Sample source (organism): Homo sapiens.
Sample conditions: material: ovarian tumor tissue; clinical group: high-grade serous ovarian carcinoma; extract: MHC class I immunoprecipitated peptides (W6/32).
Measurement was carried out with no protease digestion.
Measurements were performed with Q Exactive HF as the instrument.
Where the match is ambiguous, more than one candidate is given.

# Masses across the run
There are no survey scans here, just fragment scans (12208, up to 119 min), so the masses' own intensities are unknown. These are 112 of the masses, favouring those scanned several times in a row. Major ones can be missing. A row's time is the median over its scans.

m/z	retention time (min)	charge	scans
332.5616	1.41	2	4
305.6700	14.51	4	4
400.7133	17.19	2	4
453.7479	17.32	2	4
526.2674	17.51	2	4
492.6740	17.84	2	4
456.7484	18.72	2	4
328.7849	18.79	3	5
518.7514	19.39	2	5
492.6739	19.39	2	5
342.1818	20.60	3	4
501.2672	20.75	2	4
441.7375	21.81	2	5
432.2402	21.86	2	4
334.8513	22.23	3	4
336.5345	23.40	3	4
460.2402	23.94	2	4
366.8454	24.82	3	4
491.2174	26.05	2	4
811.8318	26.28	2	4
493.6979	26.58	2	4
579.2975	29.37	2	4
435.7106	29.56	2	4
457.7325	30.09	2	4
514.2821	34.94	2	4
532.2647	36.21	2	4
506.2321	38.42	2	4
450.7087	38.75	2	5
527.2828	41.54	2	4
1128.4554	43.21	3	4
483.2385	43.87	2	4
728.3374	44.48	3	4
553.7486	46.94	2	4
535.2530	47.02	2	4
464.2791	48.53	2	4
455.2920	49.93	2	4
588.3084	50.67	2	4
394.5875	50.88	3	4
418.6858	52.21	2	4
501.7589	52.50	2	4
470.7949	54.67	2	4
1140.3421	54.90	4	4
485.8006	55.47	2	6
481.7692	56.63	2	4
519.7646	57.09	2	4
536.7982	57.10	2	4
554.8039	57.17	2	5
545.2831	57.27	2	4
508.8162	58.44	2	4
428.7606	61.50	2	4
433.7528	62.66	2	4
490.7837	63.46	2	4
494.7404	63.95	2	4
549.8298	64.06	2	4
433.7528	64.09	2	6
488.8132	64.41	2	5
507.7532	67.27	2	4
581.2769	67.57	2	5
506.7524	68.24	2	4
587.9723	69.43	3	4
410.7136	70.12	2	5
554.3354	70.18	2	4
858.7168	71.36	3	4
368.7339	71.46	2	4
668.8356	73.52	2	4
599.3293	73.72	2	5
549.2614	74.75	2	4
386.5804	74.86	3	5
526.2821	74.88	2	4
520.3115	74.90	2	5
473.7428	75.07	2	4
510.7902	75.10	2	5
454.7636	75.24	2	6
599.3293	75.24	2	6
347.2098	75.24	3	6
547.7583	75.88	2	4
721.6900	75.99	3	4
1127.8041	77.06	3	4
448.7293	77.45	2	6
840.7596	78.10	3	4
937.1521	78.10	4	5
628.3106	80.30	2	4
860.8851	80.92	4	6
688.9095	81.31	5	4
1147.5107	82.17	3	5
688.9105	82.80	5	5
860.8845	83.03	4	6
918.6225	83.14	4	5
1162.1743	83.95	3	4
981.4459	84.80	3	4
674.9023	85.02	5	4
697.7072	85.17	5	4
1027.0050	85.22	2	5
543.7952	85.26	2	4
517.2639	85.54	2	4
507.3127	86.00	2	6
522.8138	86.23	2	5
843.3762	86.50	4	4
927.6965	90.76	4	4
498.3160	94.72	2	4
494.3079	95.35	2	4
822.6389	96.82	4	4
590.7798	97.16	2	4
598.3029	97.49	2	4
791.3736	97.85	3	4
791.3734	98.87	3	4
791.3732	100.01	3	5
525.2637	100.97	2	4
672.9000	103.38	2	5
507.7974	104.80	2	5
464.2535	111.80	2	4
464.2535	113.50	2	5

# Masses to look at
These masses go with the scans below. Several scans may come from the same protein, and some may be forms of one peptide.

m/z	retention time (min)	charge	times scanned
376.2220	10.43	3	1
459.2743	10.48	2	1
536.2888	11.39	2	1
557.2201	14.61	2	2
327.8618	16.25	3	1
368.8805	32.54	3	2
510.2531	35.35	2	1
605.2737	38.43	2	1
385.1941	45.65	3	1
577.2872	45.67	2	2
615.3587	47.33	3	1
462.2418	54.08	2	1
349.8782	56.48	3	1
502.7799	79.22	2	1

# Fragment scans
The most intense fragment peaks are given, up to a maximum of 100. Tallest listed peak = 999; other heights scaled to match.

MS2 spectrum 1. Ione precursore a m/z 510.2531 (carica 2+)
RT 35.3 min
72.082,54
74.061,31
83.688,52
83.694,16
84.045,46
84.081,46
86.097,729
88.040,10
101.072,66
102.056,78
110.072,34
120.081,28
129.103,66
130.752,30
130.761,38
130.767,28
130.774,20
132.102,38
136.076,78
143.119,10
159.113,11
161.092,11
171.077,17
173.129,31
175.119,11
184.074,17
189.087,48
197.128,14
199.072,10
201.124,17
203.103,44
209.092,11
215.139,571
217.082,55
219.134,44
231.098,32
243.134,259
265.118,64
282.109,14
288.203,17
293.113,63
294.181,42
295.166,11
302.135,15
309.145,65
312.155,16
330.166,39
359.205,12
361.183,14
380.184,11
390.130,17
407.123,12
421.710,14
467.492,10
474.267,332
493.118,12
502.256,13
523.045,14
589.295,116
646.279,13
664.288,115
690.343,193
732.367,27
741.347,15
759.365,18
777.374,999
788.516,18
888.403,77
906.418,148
ID: LESTDGERL
Match confidence: 99%
Other contenders: nothing close
Peak labels:
| m/z | ion |
|---|---|
| 132.102 | y1 +L |
| 288.203 | y2 +R |
| 474.267 | y4 +GE |
| 589.295 | y5 +D |
| 690.343 | y6 +T |
| 777.374 | y7 +S |
| 906.418 | y8 +E |
| 243.134 | b2 +LE |
| 330.166 | b3 +S |
| 888.403 | b8 |
| 759.365 | y7-H2O |
| 380.184 | y7-H2O++ |
| 312.155 | b3-H2O |
| 215.139 | a2 |
| 161.092 | int ST-CO |
| 171.077 | int ST-H2O |
| 189.087 | int ST |
| 199.072 | int ES-H2O |
| 217.082 | int ES |
| 74.061 | T immonium |
| 84.045 | E-H2O immonium |
| 86.097 | L/I immonium |
| 88.040 | D immonium |
| 102.056 | E immonium |

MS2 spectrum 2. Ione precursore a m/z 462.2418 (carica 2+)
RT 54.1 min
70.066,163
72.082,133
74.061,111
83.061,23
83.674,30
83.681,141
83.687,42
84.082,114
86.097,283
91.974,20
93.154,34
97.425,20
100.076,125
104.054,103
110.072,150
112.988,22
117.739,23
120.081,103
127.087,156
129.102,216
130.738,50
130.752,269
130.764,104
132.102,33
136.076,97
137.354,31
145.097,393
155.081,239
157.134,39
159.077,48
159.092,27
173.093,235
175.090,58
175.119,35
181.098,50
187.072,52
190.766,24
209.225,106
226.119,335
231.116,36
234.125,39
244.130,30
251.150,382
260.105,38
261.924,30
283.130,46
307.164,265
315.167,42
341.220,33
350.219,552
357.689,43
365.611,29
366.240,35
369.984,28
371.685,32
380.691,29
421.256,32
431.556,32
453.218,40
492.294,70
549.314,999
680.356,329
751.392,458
ID: ATAMGAFVR
Match confidence: 99%
Other contenders: nothing close
Peak labels:
| m/z | ion |
|---|---|
| 175.119 | y1 +R |
| 421.256 | y3 +FV |
| 492.294 | y4 +A |
| 549.314 | y5 +G |
| 680.356 | y6 +M |
| 751.392 | y7 +A |
| 173.093 | b2 +AT |
| 244.130 | b3 +A |
| 155.081 | b2-H2O |
| 226.119 | b3-H2O |
| 145.097 | a2 |
| 260.105 | int AMG |
| 72.082 | V immonium |
| 74.061 | T immonium |
| 104.054 | M immonium |
| 120.081 | F immonium |

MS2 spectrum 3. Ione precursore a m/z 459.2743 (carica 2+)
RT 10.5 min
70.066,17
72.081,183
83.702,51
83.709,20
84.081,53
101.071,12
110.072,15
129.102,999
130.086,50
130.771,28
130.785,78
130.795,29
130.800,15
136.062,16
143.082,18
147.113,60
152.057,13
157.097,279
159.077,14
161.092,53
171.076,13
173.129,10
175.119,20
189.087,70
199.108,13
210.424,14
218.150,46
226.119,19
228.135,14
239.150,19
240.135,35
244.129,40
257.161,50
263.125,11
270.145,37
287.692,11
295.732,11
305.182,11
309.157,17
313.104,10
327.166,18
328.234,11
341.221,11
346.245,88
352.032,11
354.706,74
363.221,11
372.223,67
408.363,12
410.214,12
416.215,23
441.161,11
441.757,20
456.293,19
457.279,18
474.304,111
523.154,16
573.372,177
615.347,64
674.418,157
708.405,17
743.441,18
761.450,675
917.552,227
ID: GVSTVQKAK
Match confidence: 99%
Other contenders: nothing close
Peak labels:
| m/z | ion |
|---|---|
| 147.113 | y1 +K |
| 218.150 | y2 +A |
| 346.245 | y3 +K |
| 474.304 | y4 +Q |
| 573.372 | y5 +V |
| 674.418 | y6 +T |
| 761.450 | y7 +S |
| 157.097 | b2 +GV |
| 244.129 | b3 +S |
| 130.086 | y1-NH3 |
| 328.234 | y3-H2O |
| 456.293 | y4-H2O |
| 457.279 | y4-NH3 |
| 743.441 | y7-H2O |
| 372.223 | y7-H2O++ |
| 226.119 | b3-H2O |
| 327.166 | b4-H2O |
| 129.102 | a2 |
| 161.092 | int ST-CO |
| 171.076 | int ST-H2O |
| 189.087 | int ST |
| 228.135 | int VQ |
| 257.161 | int QK |
| 416.215 | int STVQ |
| 72.081 | V immonium |
| 84.081 | K-NH3 immonium |
| 101.071 | Q immonium |

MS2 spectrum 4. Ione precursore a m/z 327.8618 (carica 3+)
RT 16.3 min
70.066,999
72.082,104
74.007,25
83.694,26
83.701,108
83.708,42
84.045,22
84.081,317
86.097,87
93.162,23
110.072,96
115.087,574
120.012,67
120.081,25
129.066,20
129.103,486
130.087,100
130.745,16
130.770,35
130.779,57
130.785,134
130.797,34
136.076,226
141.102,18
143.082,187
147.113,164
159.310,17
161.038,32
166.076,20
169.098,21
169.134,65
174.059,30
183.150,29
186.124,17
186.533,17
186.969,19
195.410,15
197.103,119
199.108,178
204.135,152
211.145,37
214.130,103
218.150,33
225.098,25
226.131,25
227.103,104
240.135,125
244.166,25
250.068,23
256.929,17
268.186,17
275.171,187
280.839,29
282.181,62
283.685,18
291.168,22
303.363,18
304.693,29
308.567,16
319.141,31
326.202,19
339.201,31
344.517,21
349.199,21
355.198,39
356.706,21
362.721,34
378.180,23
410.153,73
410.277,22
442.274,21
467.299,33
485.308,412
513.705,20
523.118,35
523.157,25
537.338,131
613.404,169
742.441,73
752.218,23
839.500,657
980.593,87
ID: AAPEKPLAGK
Match confidence: 99%
Other contenders: nothing close
Peak labels:
| m/z | ion |
|---|---|
| 147.113 | y1 +K |
| 204.135 | y2 +G |
| 275.171 | y3 +A |
| 485.308 | y5 +PL |
| 613.404 | y6 +K |
| 742.441 | y7 +E |
| 839.500 | y8 +P |
| 143.082 | b2 +AA |
| 240.135 | b3 +P |
| 129.103 | y1-H2O |
| 130.087 | y1-NH3 |
| 186.124 | y2-H2O |
| 362.721 | y7-H2O++ |
| 115.087 | a2 |
| 129.066 | int AG |
| 141.102 | int AP-CO |
| 169.098 | int AP |
| 183.150 | int PL-CO |
| 199.108 | int PE-CO |
| 211.145 | int PL |
| 227.103 | int PE |
| 282.181 | int PLA |
| 339.201 | int PLAG |
| 355.198 | int PEK |
| 410.277 | int KPLA |
| 70.066 | P immonium |
| 84.045 | E-H2O immonium |
| 84.081 | K-NH3 immonium |
| 86.097 | L/I immonium |

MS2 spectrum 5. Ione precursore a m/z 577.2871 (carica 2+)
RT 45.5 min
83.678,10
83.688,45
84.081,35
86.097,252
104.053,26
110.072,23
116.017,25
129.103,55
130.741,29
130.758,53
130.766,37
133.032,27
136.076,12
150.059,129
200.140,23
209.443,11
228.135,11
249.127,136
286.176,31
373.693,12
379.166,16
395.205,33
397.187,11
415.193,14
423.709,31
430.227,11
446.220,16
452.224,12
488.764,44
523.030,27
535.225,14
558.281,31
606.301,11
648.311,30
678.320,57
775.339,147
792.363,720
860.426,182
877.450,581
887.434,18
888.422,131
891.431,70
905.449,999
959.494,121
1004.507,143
ID: KEHGPENIVM
Match confidence: 99%
Other contenders: nothing close
Peak labels:
| m/z | ion |
|---|---|
| 150.059 | y1 +M |
| 249.127 | y2 +V |
| 395.205 | b3 +KEH |
| 452.224 | b4 +G |
| 678.320 | b6 +PE |
| 792.363 | b7 +N |
| 905.449 | b8 +I |
| 1004.507 | b9 +V |
| 775.339 | b7-NH3 |
| 887.434 | b8-H2O |
| 888.422 | b8-NH3 |
| 877.450 | a8 |
| 200.140 | int NI-CO |
| 228.135 | int NI |
| 84.081 | K-NH3 immonium |
| 86.097 | L/I immonium |
| 104.053 | M immonium |
| 110.072 | H immonium |

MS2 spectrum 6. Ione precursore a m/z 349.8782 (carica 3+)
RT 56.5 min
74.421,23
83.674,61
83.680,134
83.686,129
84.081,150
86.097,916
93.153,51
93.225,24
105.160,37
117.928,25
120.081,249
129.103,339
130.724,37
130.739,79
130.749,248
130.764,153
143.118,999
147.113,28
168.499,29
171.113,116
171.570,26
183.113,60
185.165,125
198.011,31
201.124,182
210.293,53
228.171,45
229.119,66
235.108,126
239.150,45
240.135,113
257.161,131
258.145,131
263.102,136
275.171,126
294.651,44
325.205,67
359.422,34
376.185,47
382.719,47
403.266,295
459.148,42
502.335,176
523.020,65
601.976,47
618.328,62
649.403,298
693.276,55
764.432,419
ID: AVLDFVKQK
Match confidence: 99%
Other contenders: nothing close
Peak labels:
| m/z | ion |
|---|---|
| 147.113 | y1 +K |
| 275.171 | y2 +Q |
| 403.266 | y3 +K |
| 502.335 | y4 +V |
| 649.403 | y5 +F |
| 325.205 | y5++ |
| 764.432 | y6 +D |
| 382.719 | y6++ |
| 171.113 | b2 +AV |
| 129.103 | y1-H2O |
| 257.161 | y2-H2O |
| 258.145 | y2-NH3 |
| 143.118 | a2 |
| 201.124 | int LD-CO |
| 228.171 | int VK |
| 229.119 | int LD |
| 235.108 | int DF-CO |
| 263.102 | int DF |
| 376.185 | int LDF |
| 84.081 | K-NH3 immonium |
| 86.097 | L/I immonium |
| 120.081 | F immonium |

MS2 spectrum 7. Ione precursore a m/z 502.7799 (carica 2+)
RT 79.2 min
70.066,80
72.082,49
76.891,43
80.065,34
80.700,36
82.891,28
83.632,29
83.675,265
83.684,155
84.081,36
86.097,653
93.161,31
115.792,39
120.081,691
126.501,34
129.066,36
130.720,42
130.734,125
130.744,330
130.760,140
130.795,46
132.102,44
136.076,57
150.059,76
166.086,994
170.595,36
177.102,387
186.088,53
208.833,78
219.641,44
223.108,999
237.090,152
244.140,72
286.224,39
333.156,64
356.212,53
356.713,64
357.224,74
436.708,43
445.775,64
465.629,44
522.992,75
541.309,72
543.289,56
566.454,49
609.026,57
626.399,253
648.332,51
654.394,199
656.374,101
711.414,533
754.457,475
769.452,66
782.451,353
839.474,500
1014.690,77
ID: SRLPSLGAGF
Match confidence: 99%
Other contenders: nothing close
Peak labels:
| m/z | ion |
|---|---|
| 166.086 | y1 +F |
| 223.108 | y2 +G |
| 648.332 | y7 |
| 244.140 | b2 +SR |
| 357.224 | b3 +L |
| 541.309 | b5 +PS |
| 654.394 | b6 +L |
| 711.414 | b7 +G |
| 356.212 | b7++ |
| 782.451 | b8 +A |
| 839.474 | b9 +G |
| 333.156 | y4-H2O |
| 626.399 | a6 |
| 754.457 | a8 |
| 129.066 | int GA |
| 186.088 | int GAG |
| 70.066 | P immonium |
| 86.097 | L/I immonium |
| 120.081 | F immonium |

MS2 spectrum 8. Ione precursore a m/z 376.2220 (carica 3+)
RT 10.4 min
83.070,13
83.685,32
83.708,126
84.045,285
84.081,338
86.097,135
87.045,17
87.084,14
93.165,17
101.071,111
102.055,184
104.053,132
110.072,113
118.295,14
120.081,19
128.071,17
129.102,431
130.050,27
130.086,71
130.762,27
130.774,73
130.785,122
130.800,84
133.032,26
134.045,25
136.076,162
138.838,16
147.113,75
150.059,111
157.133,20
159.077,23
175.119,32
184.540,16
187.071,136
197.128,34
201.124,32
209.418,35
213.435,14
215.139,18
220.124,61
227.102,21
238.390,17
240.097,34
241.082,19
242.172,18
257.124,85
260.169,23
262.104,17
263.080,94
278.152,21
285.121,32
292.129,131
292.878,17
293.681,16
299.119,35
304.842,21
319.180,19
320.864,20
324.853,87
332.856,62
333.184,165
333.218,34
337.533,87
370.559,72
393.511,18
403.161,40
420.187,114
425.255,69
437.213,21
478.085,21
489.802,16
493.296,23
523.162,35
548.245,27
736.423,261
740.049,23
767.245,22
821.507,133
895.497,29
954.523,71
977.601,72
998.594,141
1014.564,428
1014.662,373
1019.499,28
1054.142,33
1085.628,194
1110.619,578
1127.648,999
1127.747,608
ID: HRAKKDIKM
Match confidence: 90%
Other contenders: nothing close
Peak labels:
| m/z | ion |
|---|---|
| 150.059 | y1 +M |
| 278.152 | y2 +K |
| 493.296 | b4 |
| 736.423 | b6 +KD |
| 425.255 | b7++ +I |
| 977.601 | b8 +K |
| 84.081 | K-NH3 immonium |
| 86.097 | L/I immonium |
| 104.053 | M immonium |
| 110.072 | H immonium |

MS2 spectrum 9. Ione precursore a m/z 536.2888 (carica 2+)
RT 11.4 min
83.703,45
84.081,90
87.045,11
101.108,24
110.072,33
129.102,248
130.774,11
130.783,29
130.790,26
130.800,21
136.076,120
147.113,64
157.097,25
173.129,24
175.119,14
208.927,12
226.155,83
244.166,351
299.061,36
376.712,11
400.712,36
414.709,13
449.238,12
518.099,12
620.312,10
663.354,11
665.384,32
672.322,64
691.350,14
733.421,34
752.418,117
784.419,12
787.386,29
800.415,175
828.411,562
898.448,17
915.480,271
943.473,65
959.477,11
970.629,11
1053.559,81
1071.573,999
ID: GVYSGRAHPK
Match confidence: 99%
Other contenders: nothing close
Peak labels:
| m/z | ion |
|---|---|
| 147.113 | y1 +K |
| 244.166 | y2 +P |
| 665.384 | y6 |
| 752.418 | y7 +S |
| 376.712 | y7++ |
| 915.480 | y8 +Y |
| 157.097 | b2 +GV |
| 620.312 | b6 |
| 691.350 | b7 +A |
| 828.411 | b8 +H |
| 414.709 | b8++ |
| 226.155 | y2-H2O |
| 898.448 | y8-NH3 |
| 449.238 | y8-H2O++ |
| 129.102 | a2 |
| 663.354 | a7 |
| 800.415 | a8 |
| 1071.573 | prec |
| 84.081 | K-NH3 immonium |
| 101.108 | K immonium |
| 110.072 | H immonium |
| 136.076 | Y immonium |

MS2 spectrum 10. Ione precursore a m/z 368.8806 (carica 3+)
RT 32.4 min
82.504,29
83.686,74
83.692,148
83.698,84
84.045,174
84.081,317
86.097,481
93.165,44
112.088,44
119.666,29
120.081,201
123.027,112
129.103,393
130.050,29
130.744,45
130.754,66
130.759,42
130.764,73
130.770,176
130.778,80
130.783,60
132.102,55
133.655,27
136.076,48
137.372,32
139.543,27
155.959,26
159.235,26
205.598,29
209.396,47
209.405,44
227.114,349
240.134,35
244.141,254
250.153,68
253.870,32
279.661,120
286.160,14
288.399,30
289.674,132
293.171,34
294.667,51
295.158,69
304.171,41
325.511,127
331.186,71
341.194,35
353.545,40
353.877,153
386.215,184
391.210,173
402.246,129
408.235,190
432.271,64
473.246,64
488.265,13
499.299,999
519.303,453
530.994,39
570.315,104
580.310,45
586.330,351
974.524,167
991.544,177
ID: SRFKSPRNL
Match confidence: 99%
Other contenders: nothing close
Peak labels:
| m/z | ion |
|---|---|
| 132.102 | y1 +L |
| 402.246 | y3 +RN |
| 499.299 | y4 +P |
| 250.153 | y4++ |
| 586.330 | y5 +S |
| 244.141 | b2 +SR |
| 391.210 | b3 +F |
| 519.303 | b4 +K |
| 227.114 | b2-NH3 |
| 294.667 | b5-H2O++ |
| 295.158 | b5-NH3++ |
| 341.194 | int SPR |
| 432.271 | int RFK |
| 84.081 | K-NH3 immonium |
| 86.097 | L/I immonium |
| 112.088 | R-NH3 immonium |
| 120.081 | F immonium |

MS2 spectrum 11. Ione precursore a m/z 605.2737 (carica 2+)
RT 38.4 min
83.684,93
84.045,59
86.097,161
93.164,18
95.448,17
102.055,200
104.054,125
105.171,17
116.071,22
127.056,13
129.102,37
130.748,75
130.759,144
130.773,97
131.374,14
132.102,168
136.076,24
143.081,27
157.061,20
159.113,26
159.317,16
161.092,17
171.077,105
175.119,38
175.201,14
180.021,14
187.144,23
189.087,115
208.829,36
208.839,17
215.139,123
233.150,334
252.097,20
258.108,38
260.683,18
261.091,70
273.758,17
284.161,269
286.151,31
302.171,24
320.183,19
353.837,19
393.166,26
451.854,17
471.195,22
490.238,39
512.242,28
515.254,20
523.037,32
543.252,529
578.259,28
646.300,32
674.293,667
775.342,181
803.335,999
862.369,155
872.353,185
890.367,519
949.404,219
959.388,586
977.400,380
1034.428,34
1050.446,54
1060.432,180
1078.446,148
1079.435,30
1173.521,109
ID: REAGEMESSTL
Match confidence: 99%
Other contenders: nothing close
Peak labels:
| m/z | ion |
|---|---|
| 132.102 | y1 +L |
| 233.150 | y2 +T |
| 320.183 | y3 +S |
| 286.151 | b2 +RE |
| 543.252 | b5 +AGE |
| 674.293 | b6 +M |
| 803.335 | b7 +E |
| 890.367 | b8 +S |
| 977.400 | b9 +S |
| 1078.446 | b10 +T |
| 215.139 | y2-H2O |
| 302.171 | y3-H2O |
| 393.166 | b7-H2O++ |
| 872.353 | b8-H2O |
| 959.388 | b9-H2O |
| 1060.432 | b10-H2O |
| 515.254 | a5 |
| 646.300 | a6 |
| 775.342 | a7 |
| 862.369 | a8 |
| 949.404 | a9 |
| 1050.446 | a10 |
| 161.092 | int ST-CO |
| 171.077 | int ST-H2O |
| 189.087 | int ST |
| 258.108 | int EAG |
| 261.091 | int EM |
| 84.045 | E-H2O immonium |
| 86.097 | L/I immonium |
| 102.055 | E immonium |
| 104.054 | M immonium |

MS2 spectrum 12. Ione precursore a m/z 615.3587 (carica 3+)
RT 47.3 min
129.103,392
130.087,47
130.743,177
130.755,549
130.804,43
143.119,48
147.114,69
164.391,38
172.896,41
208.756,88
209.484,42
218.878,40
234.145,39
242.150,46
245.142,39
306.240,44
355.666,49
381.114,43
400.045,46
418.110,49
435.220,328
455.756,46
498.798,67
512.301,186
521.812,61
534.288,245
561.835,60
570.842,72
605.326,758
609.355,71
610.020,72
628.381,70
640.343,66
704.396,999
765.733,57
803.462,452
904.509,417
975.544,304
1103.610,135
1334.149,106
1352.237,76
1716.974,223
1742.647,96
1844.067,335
ID: KSQGKVLQATVVAVGSGSK
Match confidence: 99%
Other contenders: nothing close
Peak labels:
| m/z | ion |
|---|---|
| 147.114 | y1 +K |
| 234.145 | y2 +S |
| 435.220 | y5 +GSG |
| 534.288 | y6 +V |
| 605.326 | y7 +A |
| 704.396 | y8 +V |
| 803.462 | y9 +V |
| 904.509 | y10 +T |
| 975.544 | y11 +A |
| 1103.610 | y12 +Q |
| 628.381 | b6 |
| 570.842 | b11++ |
| 129.103 | y1-H2O |
| 130.087 | y1-NH3 |
| 512.301 | b10-H2O++ |
| 561.835 | b11-H2O++ |
| 609.355 | prec-H2O+++ |
| 1844.067 | prec |
| 242.150 | int LQ |

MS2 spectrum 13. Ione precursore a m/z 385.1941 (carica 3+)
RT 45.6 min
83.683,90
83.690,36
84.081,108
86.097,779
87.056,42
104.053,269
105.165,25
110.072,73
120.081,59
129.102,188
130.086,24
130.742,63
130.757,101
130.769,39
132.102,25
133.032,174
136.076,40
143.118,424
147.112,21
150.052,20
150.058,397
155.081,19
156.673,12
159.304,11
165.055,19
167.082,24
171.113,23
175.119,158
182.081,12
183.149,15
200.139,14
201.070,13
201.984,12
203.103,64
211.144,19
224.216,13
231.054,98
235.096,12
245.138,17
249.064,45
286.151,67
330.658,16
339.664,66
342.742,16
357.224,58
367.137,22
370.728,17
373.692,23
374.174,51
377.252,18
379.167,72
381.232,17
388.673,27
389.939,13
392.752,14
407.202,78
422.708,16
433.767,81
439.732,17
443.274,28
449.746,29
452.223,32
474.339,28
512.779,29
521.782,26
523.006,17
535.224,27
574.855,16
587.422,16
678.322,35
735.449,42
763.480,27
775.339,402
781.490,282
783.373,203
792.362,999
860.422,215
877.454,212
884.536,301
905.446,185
Same neutral mass as scan 5, at another charge and at about the same time. Recurring here: scan 5's b4, b6, b7, b8 and y1.
ID: KEHGPENIVM
Match confidence: 99%
Other contenders: nothing close
Peak labels:
| m/z | ion |
|---|---|
| 150.058 | y1 +M |
| 452.223 | b4 |
| 678.322 | b6 +PE |
| 339.664 | b6++ |
| 792.362 | b7 +N |
| 905.446 | b8 +I |
| 330.658 | b6-H2O++ |
| 775.339 | b7-NH3 |
| 877.454 | a8 |
| 155.081 | int GP |
| 84.081 | K-NH3 immonium |
| 86.097 | L/I immonium |
| 87.056 | N immonium |
| 104.053 | M immonium |
| 110.072 | H immonium |

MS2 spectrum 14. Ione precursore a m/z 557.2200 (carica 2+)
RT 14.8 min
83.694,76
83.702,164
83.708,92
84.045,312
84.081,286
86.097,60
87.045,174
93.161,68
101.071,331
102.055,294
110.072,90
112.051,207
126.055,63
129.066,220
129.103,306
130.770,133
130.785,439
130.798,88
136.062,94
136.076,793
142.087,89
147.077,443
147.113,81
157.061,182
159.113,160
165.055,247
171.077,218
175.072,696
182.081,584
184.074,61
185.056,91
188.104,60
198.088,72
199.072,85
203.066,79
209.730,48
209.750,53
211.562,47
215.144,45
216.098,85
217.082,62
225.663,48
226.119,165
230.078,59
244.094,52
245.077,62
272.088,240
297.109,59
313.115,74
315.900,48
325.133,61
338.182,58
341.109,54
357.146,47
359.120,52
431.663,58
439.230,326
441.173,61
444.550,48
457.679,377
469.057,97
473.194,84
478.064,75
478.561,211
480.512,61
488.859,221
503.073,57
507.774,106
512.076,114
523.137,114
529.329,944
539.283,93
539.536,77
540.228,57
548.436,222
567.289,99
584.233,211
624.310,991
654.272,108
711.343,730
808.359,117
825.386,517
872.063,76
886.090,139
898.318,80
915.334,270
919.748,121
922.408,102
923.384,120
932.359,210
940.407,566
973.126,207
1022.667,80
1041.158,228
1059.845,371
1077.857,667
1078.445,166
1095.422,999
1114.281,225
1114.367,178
ID: QSDENKDDY
Match confidence: 99%
Other contenders: nothing close
Peak labels:
| m/z | ion |
|---|---|
| 182.081 | y1 +Y |
| 297.109 | y2 +D |
| 540.228 | y4 +KD |
| 654.272 | y5 +N |
| 216.098 | b2 +QS |
| 932.359 | b8 |
| 198.088 | b2-H2O |
| 199.072 | b2-NH3 |
| 313.115 | b3-H2O |
| 915.334 | b8-NH3 |
| 457.679 | b8-H2O++ |
| 101.071 | a1 |
| 188.104 | a2 |
| 84.045 | E-H2O immonium |
| 84.081 | K-NH3 immonium |
| 102.055 | E immonium |
| 136.076 | Y immonium |

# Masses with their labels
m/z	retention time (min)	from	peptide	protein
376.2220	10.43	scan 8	HRAKKDIKM	RFC1
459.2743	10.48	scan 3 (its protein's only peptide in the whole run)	GVSTVQKAK	GPATCH4 (rests on one peptide)
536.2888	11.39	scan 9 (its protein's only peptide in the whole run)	GVYSGRAHPK	CAPS (rests on one peptide)
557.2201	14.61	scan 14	QSDENKDDY	MATR3
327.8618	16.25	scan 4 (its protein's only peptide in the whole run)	AAPEKPLAGK	H1-1 (rests on one peptide)
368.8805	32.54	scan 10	SRFKSPRNL	COL12A1
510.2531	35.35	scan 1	LESTDGERL	NFIA (or a close relative)
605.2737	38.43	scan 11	REAGEMESSTL	ARHGAP31
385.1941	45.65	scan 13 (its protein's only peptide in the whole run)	KEHGPENIVM	RAB31 (rests on one peptide)
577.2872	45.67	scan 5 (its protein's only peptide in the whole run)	KEHGPENIVM	RAB31 (rests on one peptide)
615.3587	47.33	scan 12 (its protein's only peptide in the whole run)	KSQGKVLQATVVAVGSGSK	HSPE1 (rests on one peptide)
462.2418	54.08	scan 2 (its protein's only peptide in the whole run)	ATAMGAFVR	SDHAF1 (rests on one peptide)
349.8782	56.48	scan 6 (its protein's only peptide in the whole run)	AVLDFVKQK	LRCH3 (rests on one peptide)
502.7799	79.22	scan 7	SRLPSLGAGF	PELP1